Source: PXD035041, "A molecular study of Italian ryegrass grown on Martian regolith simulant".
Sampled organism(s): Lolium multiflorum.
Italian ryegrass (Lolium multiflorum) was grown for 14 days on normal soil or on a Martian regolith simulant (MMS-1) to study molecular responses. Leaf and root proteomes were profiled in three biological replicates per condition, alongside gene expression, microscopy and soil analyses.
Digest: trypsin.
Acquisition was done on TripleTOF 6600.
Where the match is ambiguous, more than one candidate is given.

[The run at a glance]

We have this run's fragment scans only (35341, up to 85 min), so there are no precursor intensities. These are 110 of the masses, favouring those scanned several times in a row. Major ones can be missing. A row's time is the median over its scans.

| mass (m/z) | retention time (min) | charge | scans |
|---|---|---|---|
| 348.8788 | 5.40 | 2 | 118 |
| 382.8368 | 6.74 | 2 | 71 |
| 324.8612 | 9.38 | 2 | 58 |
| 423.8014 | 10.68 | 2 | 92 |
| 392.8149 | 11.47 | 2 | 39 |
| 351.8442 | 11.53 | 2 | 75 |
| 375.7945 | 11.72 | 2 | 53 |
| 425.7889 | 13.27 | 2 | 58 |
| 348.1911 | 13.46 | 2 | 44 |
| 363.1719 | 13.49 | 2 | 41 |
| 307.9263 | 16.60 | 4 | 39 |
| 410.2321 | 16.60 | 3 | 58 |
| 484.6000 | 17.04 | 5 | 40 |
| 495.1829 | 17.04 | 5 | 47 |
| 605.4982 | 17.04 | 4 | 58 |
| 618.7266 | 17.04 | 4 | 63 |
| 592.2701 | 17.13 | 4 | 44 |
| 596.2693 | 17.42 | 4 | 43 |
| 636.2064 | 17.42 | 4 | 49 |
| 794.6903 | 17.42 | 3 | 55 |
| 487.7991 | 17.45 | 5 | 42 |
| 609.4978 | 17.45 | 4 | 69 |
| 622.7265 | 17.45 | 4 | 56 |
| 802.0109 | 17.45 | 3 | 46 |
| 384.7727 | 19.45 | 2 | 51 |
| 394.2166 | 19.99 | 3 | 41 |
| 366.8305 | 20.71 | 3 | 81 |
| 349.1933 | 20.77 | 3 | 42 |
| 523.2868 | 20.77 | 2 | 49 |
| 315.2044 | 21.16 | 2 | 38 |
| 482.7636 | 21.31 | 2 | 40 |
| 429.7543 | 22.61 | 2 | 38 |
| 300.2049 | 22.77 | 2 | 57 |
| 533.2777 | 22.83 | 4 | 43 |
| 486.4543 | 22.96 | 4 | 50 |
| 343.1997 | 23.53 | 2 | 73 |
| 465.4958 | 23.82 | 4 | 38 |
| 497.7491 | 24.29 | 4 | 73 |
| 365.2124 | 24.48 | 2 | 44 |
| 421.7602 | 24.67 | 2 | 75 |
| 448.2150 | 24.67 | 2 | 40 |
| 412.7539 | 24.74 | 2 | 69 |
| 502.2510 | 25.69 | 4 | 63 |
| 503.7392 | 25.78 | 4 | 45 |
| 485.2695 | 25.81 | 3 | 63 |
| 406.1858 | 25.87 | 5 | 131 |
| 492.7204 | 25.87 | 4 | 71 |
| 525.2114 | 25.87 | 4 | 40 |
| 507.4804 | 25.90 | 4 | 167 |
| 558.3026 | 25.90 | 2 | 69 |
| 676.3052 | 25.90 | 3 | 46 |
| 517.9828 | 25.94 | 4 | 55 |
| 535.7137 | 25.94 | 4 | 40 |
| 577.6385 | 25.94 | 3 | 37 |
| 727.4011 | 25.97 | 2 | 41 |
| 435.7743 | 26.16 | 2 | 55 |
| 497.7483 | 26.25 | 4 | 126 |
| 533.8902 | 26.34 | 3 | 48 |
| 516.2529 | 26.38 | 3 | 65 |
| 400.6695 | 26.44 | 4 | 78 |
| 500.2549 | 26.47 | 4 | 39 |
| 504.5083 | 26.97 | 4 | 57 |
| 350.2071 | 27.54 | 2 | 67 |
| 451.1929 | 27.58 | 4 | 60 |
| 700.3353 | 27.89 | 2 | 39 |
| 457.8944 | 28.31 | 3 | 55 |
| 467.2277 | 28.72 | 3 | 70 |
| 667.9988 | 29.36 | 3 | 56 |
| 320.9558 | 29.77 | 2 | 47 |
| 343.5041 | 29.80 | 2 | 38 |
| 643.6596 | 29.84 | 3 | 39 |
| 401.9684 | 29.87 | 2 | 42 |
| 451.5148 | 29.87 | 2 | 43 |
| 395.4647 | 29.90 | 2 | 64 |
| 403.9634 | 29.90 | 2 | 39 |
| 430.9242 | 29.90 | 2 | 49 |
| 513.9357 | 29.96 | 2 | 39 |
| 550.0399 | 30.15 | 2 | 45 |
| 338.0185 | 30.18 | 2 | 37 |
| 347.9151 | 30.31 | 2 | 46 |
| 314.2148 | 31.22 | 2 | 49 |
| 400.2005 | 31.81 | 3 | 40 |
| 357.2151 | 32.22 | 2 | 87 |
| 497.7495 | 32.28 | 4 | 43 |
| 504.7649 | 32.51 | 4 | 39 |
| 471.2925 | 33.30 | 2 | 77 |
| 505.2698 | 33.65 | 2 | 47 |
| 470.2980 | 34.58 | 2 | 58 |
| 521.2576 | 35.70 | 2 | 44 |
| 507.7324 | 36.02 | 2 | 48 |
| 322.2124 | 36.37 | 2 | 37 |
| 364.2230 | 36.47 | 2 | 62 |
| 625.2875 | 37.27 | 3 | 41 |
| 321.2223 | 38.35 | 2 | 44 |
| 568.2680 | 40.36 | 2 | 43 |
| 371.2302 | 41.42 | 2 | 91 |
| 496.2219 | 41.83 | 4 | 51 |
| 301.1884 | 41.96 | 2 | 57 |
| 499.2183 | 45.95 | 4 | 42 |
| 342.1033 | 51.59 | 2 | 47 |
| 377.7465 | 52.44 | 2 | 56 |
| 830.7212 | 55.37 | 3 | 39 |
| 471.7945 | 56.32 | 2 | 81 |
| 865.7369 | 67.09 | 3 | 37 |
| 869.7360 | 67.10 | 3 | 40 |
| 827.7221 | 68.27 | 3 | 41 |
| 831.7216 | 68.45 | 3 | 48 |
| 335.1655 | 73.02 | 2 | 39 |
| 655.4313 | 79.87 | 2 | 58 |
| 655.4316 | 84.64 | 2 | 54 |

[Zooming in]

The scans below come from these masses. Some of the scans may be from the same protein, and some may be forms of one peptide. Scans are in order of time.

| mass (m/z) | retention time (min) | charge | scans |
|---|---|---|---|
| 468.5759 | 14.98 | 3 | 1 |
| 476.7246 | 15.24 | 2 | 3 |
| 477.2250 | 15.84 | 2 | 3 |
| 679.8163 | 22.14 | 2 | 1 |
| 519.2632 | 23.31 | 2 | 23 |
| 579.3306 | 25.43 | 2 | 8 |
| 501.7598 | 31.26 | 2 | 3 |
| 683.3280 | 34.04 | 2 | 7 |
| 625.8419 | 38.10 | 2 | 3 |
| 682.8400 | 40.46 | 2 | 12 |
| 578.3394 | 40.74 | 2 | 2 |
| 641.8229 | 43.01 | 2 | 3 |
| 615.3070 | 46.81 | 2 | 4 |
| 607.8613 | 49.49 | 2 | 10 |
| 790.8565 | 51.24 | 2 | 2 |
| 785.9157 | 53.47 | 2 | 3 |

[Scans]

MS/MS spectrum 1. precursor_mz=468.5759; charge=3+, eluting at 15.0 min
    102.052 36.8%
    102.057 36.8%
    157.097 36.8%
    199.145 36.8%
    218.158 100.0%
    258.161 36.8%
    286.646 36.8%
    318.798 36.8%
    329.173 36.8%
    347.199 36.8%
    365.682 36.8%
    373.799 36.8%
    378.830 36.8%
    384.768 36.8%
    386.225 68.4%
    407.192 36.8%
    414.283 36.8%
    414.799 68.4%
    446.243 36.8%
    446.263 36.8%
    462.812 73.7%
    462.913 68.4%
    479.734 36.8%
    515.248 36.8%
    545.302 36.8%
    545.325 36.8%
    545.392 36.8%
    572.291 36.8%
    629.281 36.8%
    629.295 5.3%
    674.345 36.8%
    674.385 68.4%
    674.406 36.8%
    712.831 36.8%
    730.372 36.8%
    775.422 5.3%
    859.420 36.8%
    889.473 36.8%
Annotated peaks:
  102.057 immonium E
  199.145 int. VV
  218.158 y2
  258.161 b2
  286.646 b5^2+
  329.173 y3-H2O
  347.199 y3
  365.682 b7^2+
  386.225 b3
  446.263 y4
  462.913 prec-NH3^3+
  479.734 b9^2+
  515.248 b4
  545.325 y5
  572.291 b5
  629.295 b6
  674.385 y6
  730.372 b7
  775.422 y7
  859.420 b8
  889.473 y9
Sequence: RTQEGGTEVVEAK [0.99]

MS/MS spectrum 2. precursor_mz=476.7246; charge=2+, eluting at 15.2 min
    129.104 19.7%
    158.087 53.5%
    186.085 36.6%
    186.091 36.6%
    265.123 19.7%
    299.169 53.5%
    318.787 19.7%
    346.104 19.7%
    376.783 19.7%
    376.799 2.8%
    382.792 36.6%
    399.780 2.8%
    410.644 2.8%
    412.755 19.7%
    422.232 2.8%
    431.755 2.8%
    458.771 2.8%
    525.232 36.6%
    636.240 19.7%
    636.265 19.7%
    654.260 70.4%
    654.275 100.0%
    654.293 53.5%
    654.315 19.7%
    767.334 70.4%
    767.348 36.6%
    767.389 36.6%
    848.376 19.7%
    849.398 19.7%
Annotated peaks:
  129.104 y1-H2O
  158.087 a2
  186.085 b2
  299.169 b3
  525.232 y5
  636.265 y6-H2O
  654.275 y6
  767.348 y7
Sequence: NAIEAM(diox)SGK [0.40]

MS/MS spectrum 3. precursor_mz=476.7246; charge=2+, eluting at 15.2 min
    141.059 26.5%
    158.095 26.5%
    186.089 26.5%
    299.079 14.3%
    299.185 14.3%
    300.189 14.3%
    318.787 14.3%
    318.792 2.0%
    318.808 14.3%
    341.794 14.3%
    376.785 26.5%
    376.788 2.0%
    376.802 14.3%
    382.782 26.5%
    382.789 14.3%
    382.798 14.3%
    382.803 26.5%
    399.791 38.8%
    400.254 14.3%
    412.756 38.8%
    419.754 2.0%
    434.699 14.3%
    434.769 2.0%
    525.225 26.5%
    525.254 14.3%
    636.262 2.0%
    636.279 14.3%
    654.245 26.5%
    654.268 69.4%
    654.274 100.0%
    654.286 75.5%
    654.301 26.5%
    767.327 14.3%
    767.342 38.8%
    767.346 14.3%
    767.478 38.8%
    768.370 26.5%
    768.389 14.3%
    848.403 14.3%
Annotated peaks:
  158.095 a2
  186.089 b2
  525.225 y5
  636.262 y6-H2O
  654.274 y6
  767.346 y7
Sequence: NAIEAM(diox)SGK [0.40]

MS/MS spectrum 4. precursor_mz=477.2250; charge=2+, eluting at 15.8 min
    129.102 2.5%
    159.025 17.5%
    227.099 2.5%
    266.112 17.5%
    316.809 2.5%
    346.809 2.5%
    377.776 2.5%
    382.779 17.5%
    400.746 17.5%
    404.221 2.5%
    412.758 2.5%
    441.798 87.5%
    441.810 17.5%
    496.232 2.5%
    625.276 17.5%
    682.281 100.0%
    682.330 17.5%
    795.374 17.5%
Annotated peaks:
  496.232 y4
  625.276 y5
  682.281 y6
  795.374 y7
Sequence: SAIGEGM(diox)TR [0.85]

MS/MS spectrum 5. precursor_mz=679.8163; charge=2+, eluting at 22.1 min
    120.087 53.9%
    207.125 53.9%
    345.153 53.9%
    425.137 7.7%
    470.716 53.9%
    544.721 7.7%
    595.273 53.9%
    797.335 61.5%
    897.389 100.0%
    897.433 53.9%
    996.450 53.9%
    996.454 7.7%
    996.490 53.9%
Annotated peaks:
  345.153 b3-H2O
  595.273 y5
  897.389 y8
  996.454 y9
Sequence: FSQVTSNAVDM(diox)K [0.40]

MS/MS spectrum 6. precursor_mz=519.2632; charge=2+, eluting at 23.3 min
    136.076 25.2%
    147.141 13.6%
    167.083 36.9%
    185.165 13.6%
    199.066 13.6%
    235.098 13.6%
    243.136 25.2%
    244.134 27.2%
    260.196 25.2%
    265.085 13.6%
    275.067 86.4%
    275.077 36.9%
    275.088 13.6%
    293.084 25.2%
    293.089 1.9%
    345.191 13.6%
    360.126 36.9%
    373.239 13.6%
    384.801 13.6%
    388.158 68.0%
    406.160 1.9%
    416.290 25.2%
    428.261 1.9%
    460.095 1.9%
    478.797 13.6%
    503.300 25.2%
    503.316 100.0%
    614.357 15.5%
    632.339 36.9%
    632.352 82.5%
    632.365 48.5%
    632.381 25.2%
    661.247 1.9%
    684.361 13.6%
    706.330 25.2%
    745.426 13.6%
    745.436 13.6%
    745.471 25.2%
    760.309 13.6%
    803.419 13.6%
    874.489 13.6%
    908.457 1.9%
Annotated peaks:
  243.136 int. IE
  260.196 y2
  265.085 a2
  275.067 b2-H2O
  293.084 b2
  373.239 y7^2+
  388.158 b3-H2O
  406.160 b3
  416.290 y4
  503.316 y5
  614.357 y6-H2O
  632.365 y6
  661.247 b6-H2O
  745.436 y7
  760.309 b7-H2O
  908.457 y8
Sequence: EM(diox)IESGVIK [0.90]

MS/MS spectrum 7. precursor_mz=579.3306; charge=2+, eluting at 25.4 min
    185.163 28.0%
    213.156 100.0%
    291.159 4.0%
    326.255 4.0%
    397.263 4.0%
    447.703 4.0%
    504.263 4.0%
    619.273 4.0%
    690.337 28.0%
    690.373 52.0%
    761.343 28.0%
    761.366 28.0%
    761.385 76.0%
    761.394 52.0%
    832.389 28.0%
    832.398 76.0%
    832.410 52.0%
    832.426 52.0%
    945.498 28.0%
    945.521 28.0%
Annotated peaks:
  185.163 a2
  213.156 b2
  291.159 y3
  326.255 b3
  397.263 b4
  504.263 y5
  690.337 y7
  761.385 y8
  832.410 y9
  945.498 y10
Sequence: VLIAAADNVGSK [0.99]

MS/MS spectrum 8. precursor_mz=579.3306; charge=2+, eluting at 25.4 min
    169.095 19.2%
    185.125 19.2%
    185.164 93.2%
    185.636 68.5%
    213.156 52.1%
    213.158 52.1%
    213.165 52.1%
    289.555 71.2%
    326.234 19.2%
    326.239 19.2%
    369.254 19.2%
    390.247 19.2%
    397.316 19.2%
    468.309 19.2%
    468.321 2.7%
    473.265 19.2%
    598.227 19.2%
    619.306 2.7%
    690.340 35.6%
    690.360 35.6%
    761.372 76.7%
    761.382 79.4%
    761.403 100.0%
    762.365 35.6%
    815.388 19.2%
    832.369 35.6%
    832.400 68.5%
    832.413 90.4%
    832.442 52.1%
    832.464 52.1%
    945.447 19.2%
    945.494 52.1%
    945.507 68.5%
The same precursor as scan 7 and at about the same time. Recurring here: scan 7's b2, y7, y8, y9 and y10.
Annotated peaks:
  185.164 a2
  213.158 b2
  326.239 b3
  369.254 int. LIAA
  390.247 y4
  468.321 b5
  473.265 y10^2+
  619.306 y6
  690.340 y7
  761.382 y8
  815.388 y9-NH3
  832.413 y9
  945.494 y10
Sequence: VLIAAADNVGSK [0.99]

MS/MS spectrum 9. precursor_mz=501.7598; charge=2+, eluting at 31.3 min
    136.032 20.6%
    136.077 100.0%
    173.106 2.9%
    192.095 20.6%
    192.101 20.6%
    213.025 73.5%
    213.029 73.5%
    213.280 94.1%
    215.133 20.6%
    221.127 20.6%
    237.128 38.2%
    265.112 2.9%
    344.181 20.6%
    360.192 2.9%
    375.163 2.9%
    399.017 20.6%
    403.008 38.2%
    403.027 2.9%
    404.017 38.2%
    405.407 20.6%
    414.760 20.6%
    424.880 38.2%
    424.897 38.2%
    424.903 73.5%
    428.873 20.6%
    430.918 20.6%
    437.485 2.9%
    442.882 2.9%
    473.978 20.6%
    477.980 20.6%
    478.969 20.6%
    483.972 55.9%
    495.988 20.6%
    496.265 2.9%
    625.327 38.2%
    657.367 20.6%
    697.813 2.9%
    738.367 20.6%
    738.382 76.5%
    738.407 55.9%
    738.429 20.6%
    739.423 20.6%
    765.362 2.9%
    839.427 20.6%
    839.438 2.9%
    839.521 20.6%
Annotated peaks:
  136.077 immonium Y
  237.128 a2
  265.112 b2
  360.192 b3-H2O
  496.265 y4
  625.327 y5
  738.407 y6
  739.423 y6 M+1
  839.438 y7
Sequence: YTIETFTK [0.80]

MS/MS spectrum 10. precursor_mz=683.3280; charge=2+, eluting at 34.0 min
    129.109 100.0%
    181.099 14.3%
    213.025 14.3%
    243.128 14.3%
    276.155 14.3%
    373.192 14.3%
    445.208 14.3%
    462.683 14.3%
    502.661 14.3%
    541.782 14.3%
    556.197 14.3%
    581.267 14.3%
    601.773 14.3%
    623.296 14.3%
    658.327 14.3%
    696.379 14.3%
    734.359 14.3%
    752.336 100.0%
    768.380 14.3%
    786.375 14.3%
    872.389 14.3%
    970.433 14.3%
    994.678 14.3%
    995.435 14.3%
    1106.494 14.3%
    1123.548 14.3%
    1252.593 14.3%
Annotated peaks:
  243.128 b2
  623.296 y5
  734.359 y6-H2O
  752.336 y6
  1106.494 y9-NH3
  1123.548 y9
  1252.593 y10
Sequence: IEEELEM(diox)EIAK [0.35]

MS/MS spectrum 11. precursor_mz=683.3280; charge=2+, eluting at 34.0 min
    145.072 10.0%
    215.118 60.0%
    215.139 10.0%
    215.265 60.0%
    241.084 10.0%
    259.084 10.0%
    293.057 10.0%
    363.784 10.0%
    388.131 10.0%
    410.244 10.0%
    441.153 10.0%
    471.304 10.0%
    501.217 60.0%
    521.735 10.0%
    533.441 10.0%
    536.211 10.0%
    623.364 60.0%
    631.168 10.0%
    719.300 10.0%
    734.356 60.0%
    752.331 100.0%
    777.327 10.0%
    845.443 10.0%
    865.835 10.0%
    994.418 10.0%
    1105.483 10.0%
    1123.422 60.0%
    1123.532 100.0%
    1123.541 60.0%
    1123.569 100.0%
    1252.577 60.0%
Annotated peaks:
  215.139 a2
  388.131 int. EEE
  501.217 b4
  734.356 y6-H2O
  752.331 y6
  1105.483 y9-H2O
  1123.532 y9
  1252.577 y10
Sequence: IEEELEM(diox)EIAK [0.35]

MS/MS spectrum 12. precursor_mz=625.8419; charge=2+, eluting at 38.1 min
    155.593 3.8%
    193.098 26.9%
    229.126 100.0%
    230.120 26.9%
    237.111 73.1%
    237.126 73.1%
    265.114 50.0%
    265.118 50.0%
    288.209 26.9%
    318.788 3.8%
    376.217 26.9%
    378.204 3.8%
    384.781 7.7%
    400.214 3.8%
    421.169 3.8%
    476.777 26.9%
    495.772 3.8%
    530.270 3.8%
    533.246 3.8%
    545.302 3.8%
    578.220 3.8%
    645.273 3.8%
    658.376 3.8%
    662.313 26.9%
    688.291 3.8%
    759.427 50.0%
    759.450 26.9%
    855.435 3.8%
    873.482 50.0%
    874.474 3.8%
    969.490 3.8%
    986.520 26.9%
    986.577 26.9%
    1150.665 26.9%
Annotated peaks:
  237.126 a2
  265.118 b2
  288.209 y2
  378.204 b3
  400.214 y3-NH3
  545.302 y4
  658.376 y5
  759.427 y6
  855.435 y7-H2O
  873.482 y7
  874.474 y7 M+1
  986.577 y8
Sequence: TYLNTLQEIR [0.99]

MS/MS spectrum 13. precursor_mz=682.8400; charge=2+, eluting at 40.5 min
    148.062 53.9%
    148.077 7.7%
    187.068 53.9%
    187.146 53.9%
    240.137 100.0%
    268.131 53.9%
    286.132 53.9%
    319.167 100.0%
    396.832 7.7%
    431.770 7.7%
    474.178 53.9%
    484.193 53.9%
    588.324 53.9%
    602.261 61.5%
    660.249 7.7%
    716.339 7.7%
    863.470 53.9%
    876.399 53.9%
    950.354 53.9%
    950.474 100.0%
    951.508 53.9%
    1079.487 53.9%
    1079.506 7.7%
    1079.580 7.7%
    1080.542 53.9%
Annotated peaks:
  187.068 b2
  268.131 b3-H2O
  286.132 b3
  319.167 y3
  484.193 b5-H2O
  588.324 y6
  863.470 y8
  950.474 y9
  1079.506 y10
Sequence: EGVESFQGVLDGK [0.99]

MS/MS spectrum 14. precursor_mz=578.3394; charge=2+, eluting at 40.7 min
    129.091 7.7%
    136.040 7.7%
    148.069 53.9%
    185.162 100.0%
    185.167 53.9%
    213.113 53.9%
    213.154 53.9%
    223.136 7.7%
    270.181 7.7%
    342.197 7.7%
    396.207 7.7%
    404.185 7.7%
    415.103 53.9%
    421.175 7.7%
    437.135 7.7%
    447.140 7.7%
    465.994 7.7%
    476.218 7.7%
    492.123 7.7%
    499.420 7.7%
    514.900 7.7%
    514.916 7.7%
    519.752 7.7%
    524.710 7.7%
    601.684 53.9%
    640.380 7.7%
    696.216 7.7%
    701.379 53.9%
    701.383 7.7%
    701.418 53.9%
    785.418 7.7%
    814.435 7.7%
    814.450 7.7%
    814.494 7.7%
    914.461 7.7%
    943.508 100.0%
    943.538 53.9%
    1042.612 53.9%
Annotated peaks:
  185.167 a2
  213.154 b2
  342.197 b3
  701.383 y6
  814.494 y7
  943.508 y8
  1042.612 y9
Sequence: LVEIGNELLR [0.70]

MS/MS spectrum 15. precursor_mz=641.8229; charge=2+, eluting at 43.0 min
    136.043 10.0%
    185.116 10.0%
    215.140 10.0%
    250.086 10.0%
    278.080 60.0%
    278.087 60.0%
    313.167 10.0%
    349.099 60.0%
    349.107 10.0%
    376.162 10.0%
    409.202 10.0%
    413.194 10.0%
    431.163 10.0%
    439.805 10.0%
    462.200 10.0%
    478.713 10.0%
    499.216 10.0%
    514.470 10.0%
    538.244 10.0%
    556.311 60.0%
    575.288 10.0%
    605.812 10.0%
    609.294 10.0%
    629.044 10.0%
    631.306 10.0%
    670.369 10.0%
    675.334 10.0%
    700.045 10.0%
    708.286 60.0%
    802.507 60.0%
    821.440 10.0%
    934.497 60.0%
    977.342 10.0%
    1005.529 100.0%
Annotated peaks:
  250.086 a2
  278.080 b2
  349.107 b3
  409.202 y3
  462.200 b4
  538.244 y4
  575.288 b5
  609.294 y5
  821.440 y7
  934.497 y8
  1005.529 y9
Sequence: NM(diox)ALLVAEFDK [0.85]

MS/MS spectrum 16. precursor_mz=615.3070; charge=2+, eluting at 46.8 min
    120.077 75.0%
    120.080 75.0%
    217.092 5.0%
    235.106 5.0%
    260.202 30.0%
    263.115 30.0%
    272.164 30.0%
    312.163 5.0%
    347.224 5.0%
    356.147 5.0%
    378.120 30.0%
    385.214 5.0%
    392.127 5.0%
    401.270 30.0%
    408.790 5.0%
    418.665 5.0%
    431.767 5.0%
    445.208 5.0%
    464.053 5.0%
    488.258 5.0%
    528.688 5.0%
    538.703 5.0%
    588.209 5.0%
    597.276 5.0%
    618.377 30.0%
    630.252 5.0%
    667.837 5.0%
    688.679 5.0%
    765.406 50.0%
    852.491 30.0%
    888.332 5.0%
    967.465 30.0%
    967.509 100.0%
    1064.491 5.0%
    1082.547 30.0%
Annotated peaks:
  120.080 immonium F
  235.106 a2
  260.202 y2
  272.164 int. SLA
  347.224 y3
  378.120 b3
  618.377 y6
  852.491 y8
  967.509 y9
  1064.491 y10-H2O
  1082.547 y10
Sequence: FDDSFSLASLK [0.99]

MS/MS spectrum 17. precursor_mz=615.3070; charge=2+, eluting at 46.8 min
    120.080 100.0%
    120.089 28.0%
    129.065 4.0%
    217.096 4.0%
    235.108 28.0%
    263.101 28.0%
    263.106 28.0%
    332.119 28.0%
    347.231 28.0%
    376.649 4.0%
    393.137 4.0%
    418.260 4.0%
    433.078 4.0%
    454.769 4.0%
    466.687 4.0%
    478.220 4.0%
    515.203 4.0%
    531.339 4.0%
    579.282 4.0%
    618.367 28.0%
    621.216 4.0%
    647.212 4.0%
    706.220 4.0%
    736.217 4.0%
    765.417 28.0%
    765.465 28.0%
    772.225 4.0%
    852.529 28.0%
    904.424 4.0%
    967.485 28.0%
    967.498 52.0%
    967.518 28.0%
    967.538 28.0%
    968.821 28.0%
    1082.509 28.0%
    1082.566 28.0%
Same precursor as scan 16 and at about the same time. Shared peaks include that scan's y3, y6 and y9.
Annotated peaks:
  120.080 immonium F
  235.108 a2
  263.101 b2
  347.231 y3
  418.260 y4
  531.339 y5
  618.367 y6
  765.465 y7
  967.518 y9
  1082.509 y10
Sequence: FDDSFSLASLK [0.99]

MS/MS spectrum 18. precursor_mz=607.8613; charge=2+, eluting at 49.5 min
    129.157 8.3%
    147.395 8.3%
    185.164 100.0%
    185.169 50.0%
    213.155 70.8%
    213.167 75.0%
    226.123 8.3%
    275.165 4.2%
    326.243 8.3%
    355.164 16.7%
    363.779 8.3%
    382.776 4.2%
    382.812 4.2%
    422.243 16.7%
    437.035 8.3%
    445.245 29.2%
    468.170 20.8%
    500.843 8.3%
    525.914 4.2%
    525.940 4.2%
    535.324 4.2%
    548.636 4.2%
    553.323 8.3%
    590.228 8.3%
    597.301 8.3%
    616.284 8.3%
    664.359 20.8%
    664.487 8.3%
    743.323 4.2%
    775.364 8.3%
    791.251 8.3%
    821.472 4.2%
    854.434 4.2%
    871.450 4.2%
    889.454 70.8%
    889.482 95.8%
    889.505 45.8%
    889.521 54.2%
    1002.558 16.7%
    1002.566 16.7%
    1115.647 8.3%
Annotated peaks:
  185.164 a2
  213.155 b2
  226.123 int. PQ
  275.165 y3
  326.243 b3
  355.164 int. PQE
  422.243 y4
  445.245 y8^2+
  535.324 y5
  664.359 y6
  871.450 y8-H2O
  889.482 y8
  1002.558 y9
  1115.647 y10
Sequence: VLLPQELFGAK [0.99]

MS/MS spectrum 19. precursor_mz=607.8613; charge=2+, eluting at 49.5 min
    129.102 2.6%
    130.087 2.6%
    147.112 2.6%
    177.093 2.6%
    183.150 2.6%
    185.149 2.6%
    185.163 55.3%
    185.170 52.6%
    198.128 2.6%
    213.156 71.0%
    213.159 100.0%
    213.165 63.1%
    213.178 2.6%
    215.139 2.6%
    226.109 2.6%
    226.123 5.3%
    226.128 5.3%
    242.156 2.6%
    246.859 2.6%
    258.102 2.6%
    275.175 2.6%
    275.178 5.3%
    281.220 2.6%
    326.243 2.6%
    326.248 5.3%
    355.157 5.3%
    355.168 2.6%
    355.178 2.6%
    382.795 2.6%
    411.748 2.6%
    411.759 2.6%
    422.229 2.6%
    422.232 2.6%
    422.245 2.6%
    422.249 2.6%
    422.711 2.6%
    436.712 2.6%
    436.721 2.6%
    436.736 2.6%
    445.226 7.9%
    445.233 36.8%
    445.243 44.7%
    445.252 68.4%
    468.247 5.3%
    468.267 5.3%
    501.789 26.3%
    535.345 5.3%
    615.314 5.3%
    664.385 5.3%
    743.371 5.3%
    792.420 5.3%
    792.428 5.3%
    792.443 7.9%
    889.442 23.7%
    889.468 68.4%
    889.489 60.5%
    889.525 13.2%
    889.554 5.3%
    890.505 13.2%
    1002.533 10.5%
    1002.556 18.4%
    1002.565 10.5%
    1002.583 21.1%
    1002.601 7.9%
The same precursor as scan 18 and at about the same time. Shared peaks include that scan's b2, b3, y4, y8, y8^2+ and y9.
Annotated peaks:
  129.102 y1-H2O
  130.087 y1-NH3
  147.112 y1
  185.163 a2
  213.159 b2
  275.175 y3
  326.243 b3
  355.157 int. PQE
  422.245 y4
  436.736 y8-NH3^2+
  445.243 y8^2+
  468.247 int. LPQE
  501.789 y9^2+
  615.314 int. PQELF
  664.385 y6
  792.428 y7
  889.468 y8
  1002.565 y9
Sequence: VLLPQELFGAK [0.99]

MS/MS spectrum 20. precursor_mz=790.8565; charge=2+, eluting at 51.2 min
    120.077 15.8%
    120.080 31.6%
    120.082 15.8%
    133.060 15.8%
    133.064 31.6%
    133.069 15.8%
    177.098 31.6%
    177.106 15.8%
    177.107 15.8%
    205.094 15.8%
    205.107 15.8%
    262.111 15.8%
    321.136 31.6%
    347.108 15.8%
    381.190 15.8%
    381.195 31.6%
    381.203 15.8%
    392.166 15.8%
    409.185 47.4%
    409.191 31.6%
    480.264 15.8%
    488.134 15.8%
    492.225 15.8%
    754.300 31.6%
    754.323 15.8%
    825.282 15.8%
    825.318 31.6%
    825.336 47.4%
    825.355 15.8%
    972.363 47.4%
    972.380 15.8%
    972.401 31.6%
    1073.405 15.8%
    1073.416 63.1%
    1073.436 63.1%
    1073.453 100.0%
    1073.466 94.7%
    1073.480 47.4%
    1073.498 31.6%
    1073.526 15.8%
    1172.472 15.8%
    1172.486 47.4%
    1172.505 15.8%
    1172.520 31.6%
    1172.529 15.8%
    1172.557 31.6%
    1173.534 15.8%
Annotated peaks:
  120.080 immonium F
  177.098 a2
  205.094 b2
  381.190 a4
  409.185 b4
  754.300 y6
  825.336 y7
  972.401 y8
  1073.453 y9
  1172.529 b11
  1173.534 b11 M+1
Sequence: GFGFVTFATDEAM(diox)R [0.70]

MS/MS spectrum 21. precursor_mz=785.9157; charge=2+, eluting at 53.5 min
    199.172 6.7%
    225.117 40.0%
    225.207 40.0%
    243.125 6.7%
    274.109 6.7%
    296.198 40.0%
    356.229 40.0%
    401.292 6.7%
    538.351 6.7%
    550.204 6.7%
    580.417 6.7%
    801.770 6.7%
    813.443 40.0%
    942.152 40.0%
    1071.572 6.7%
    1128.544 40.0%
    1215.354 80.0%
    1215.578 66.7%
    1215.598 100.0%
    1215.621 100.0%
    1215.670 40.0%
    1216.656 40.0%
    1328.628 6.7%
Annotated peaks:
  225.117 b2-H2O
  243.125 b2
  274.109 int. SGE
  356.229 b3
  401.292 y3
  538.351 y4
  813.443 y6
  1071.572 y8
  1128.544 y9
  1215.621 y10
Sequence: (ac)-SLISGEEFQHILR [0.99]

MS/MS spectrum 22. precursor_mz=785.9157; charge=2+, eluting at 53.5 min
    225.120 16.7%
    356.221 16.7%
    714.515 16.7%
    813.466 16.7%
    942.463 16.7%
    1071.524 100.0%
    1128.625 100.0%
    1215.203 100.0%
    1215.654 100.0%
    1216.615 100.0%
Annotated peaks:
  225.120 b2-H2O
  356.221 b3
  813.466 y6
  1071.524 y8
  1215.654 y10
Sequence: (ac)-SLISGEEFQHILR [0.90]

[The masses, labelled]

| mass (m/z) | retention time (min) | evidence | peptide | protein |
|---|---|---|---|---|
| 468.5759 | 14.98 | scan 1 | RTQEGGTEVVEAK | a variant or close relative of Malate dehydrogenase (A0AAD8U6B5) |
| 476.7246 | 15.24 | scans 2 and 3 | NAIEAM(diox)SGK (only a guess) | RRM domain-containing protein (A0AAD8W2T0), if the peptide is right |
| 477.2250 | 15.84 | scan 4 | SAIGEGM(diox)TR | Vacuolar proton pump subunit B (A0AAD8VDW2) |
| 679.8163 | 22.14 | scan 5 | FSQVTSNAVDM(diox)K (only a guess) | 40S ribosomal protein S18 (A0AAD8THP7), if the peptide is right |
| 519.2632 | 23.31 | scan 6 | EM(diox)IESGVIK | ATP synthase subunit beta (A0AAD8X9D8) |
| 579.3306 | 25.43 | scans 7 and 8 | VLIAAADNVGSK | 60S acidic ribosomal protein P0 (A0AAD8VL98) |
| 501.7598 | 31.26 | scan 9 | YTIETFTK (uncertain) | ATP synthase 24 kDa subunit, mitochondrial (A0AAD8QYF0), if the peptide is right |
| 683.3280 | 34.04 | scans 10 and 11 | IEEELEM(diox)EIAK (only a guess) | ATP synthase 24 kDa subunit, mitochondrial (A0AAD8QYF0), if the peptide is right |
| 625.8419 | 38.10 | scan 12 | TYLNTLQEIR | ATP synthase 24 kDa subunit, mitochondrial (A0AAD8QYF0) |
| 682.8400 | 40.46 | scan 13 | EGVESFQGVLDGK | ATP synthase subunit beta (A0AAD8X9D8) |
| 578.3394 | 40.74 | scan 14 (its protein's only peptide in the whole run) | LVEIGNELLR (uncertain) | Patatin (A0AAD8VJE9), if the peptide is right (rests on one peptide) |
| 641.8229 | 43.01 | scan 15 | NM(diox)ALLVAEFDK | ATP synthase 24 kDa subunit, mitochondrial (A0AAD8QYF0) |
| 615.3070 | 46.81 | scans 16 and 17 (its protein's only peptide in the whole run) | FDDSFSLASLK | Uncharacterized protein (A0AAD8QZQ6) (rests on one peptide) |
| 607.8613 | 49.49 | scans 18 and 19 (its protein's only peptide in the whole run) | VLLPQELFGAK | FAS1 domain-containing protein (A0AAD8SZG3) (rests on one peptide) |
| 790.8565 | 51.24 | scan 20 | GFGFVTFATDEAM(diox)R (uncertain) | RRM domain-containing protein (A0AAD8W2T0), if the peptide is right |
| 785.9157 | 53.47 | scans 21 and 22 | (ac)-SLISGEEFQHILR | 40S ribosomal protein S18 (A0AAD8THP7) |

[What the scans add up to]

- Scans 6 and 13: 2 peptides of ATP synthase subunit beta (QYE76_015654, A0AAD8X9D8). These scans cover residues 274-282 and 513-525 of its 556 residues.
- Scans 12 and 15: 2 peptides of ATP synthase 24 kDa subunit, mitochondrial (QYE76_035118, A0AAD8QYF0). These scans cover residues 319-328 and 365-375 of its 440 residues. Scans 9, 10 and 11 may belong here too.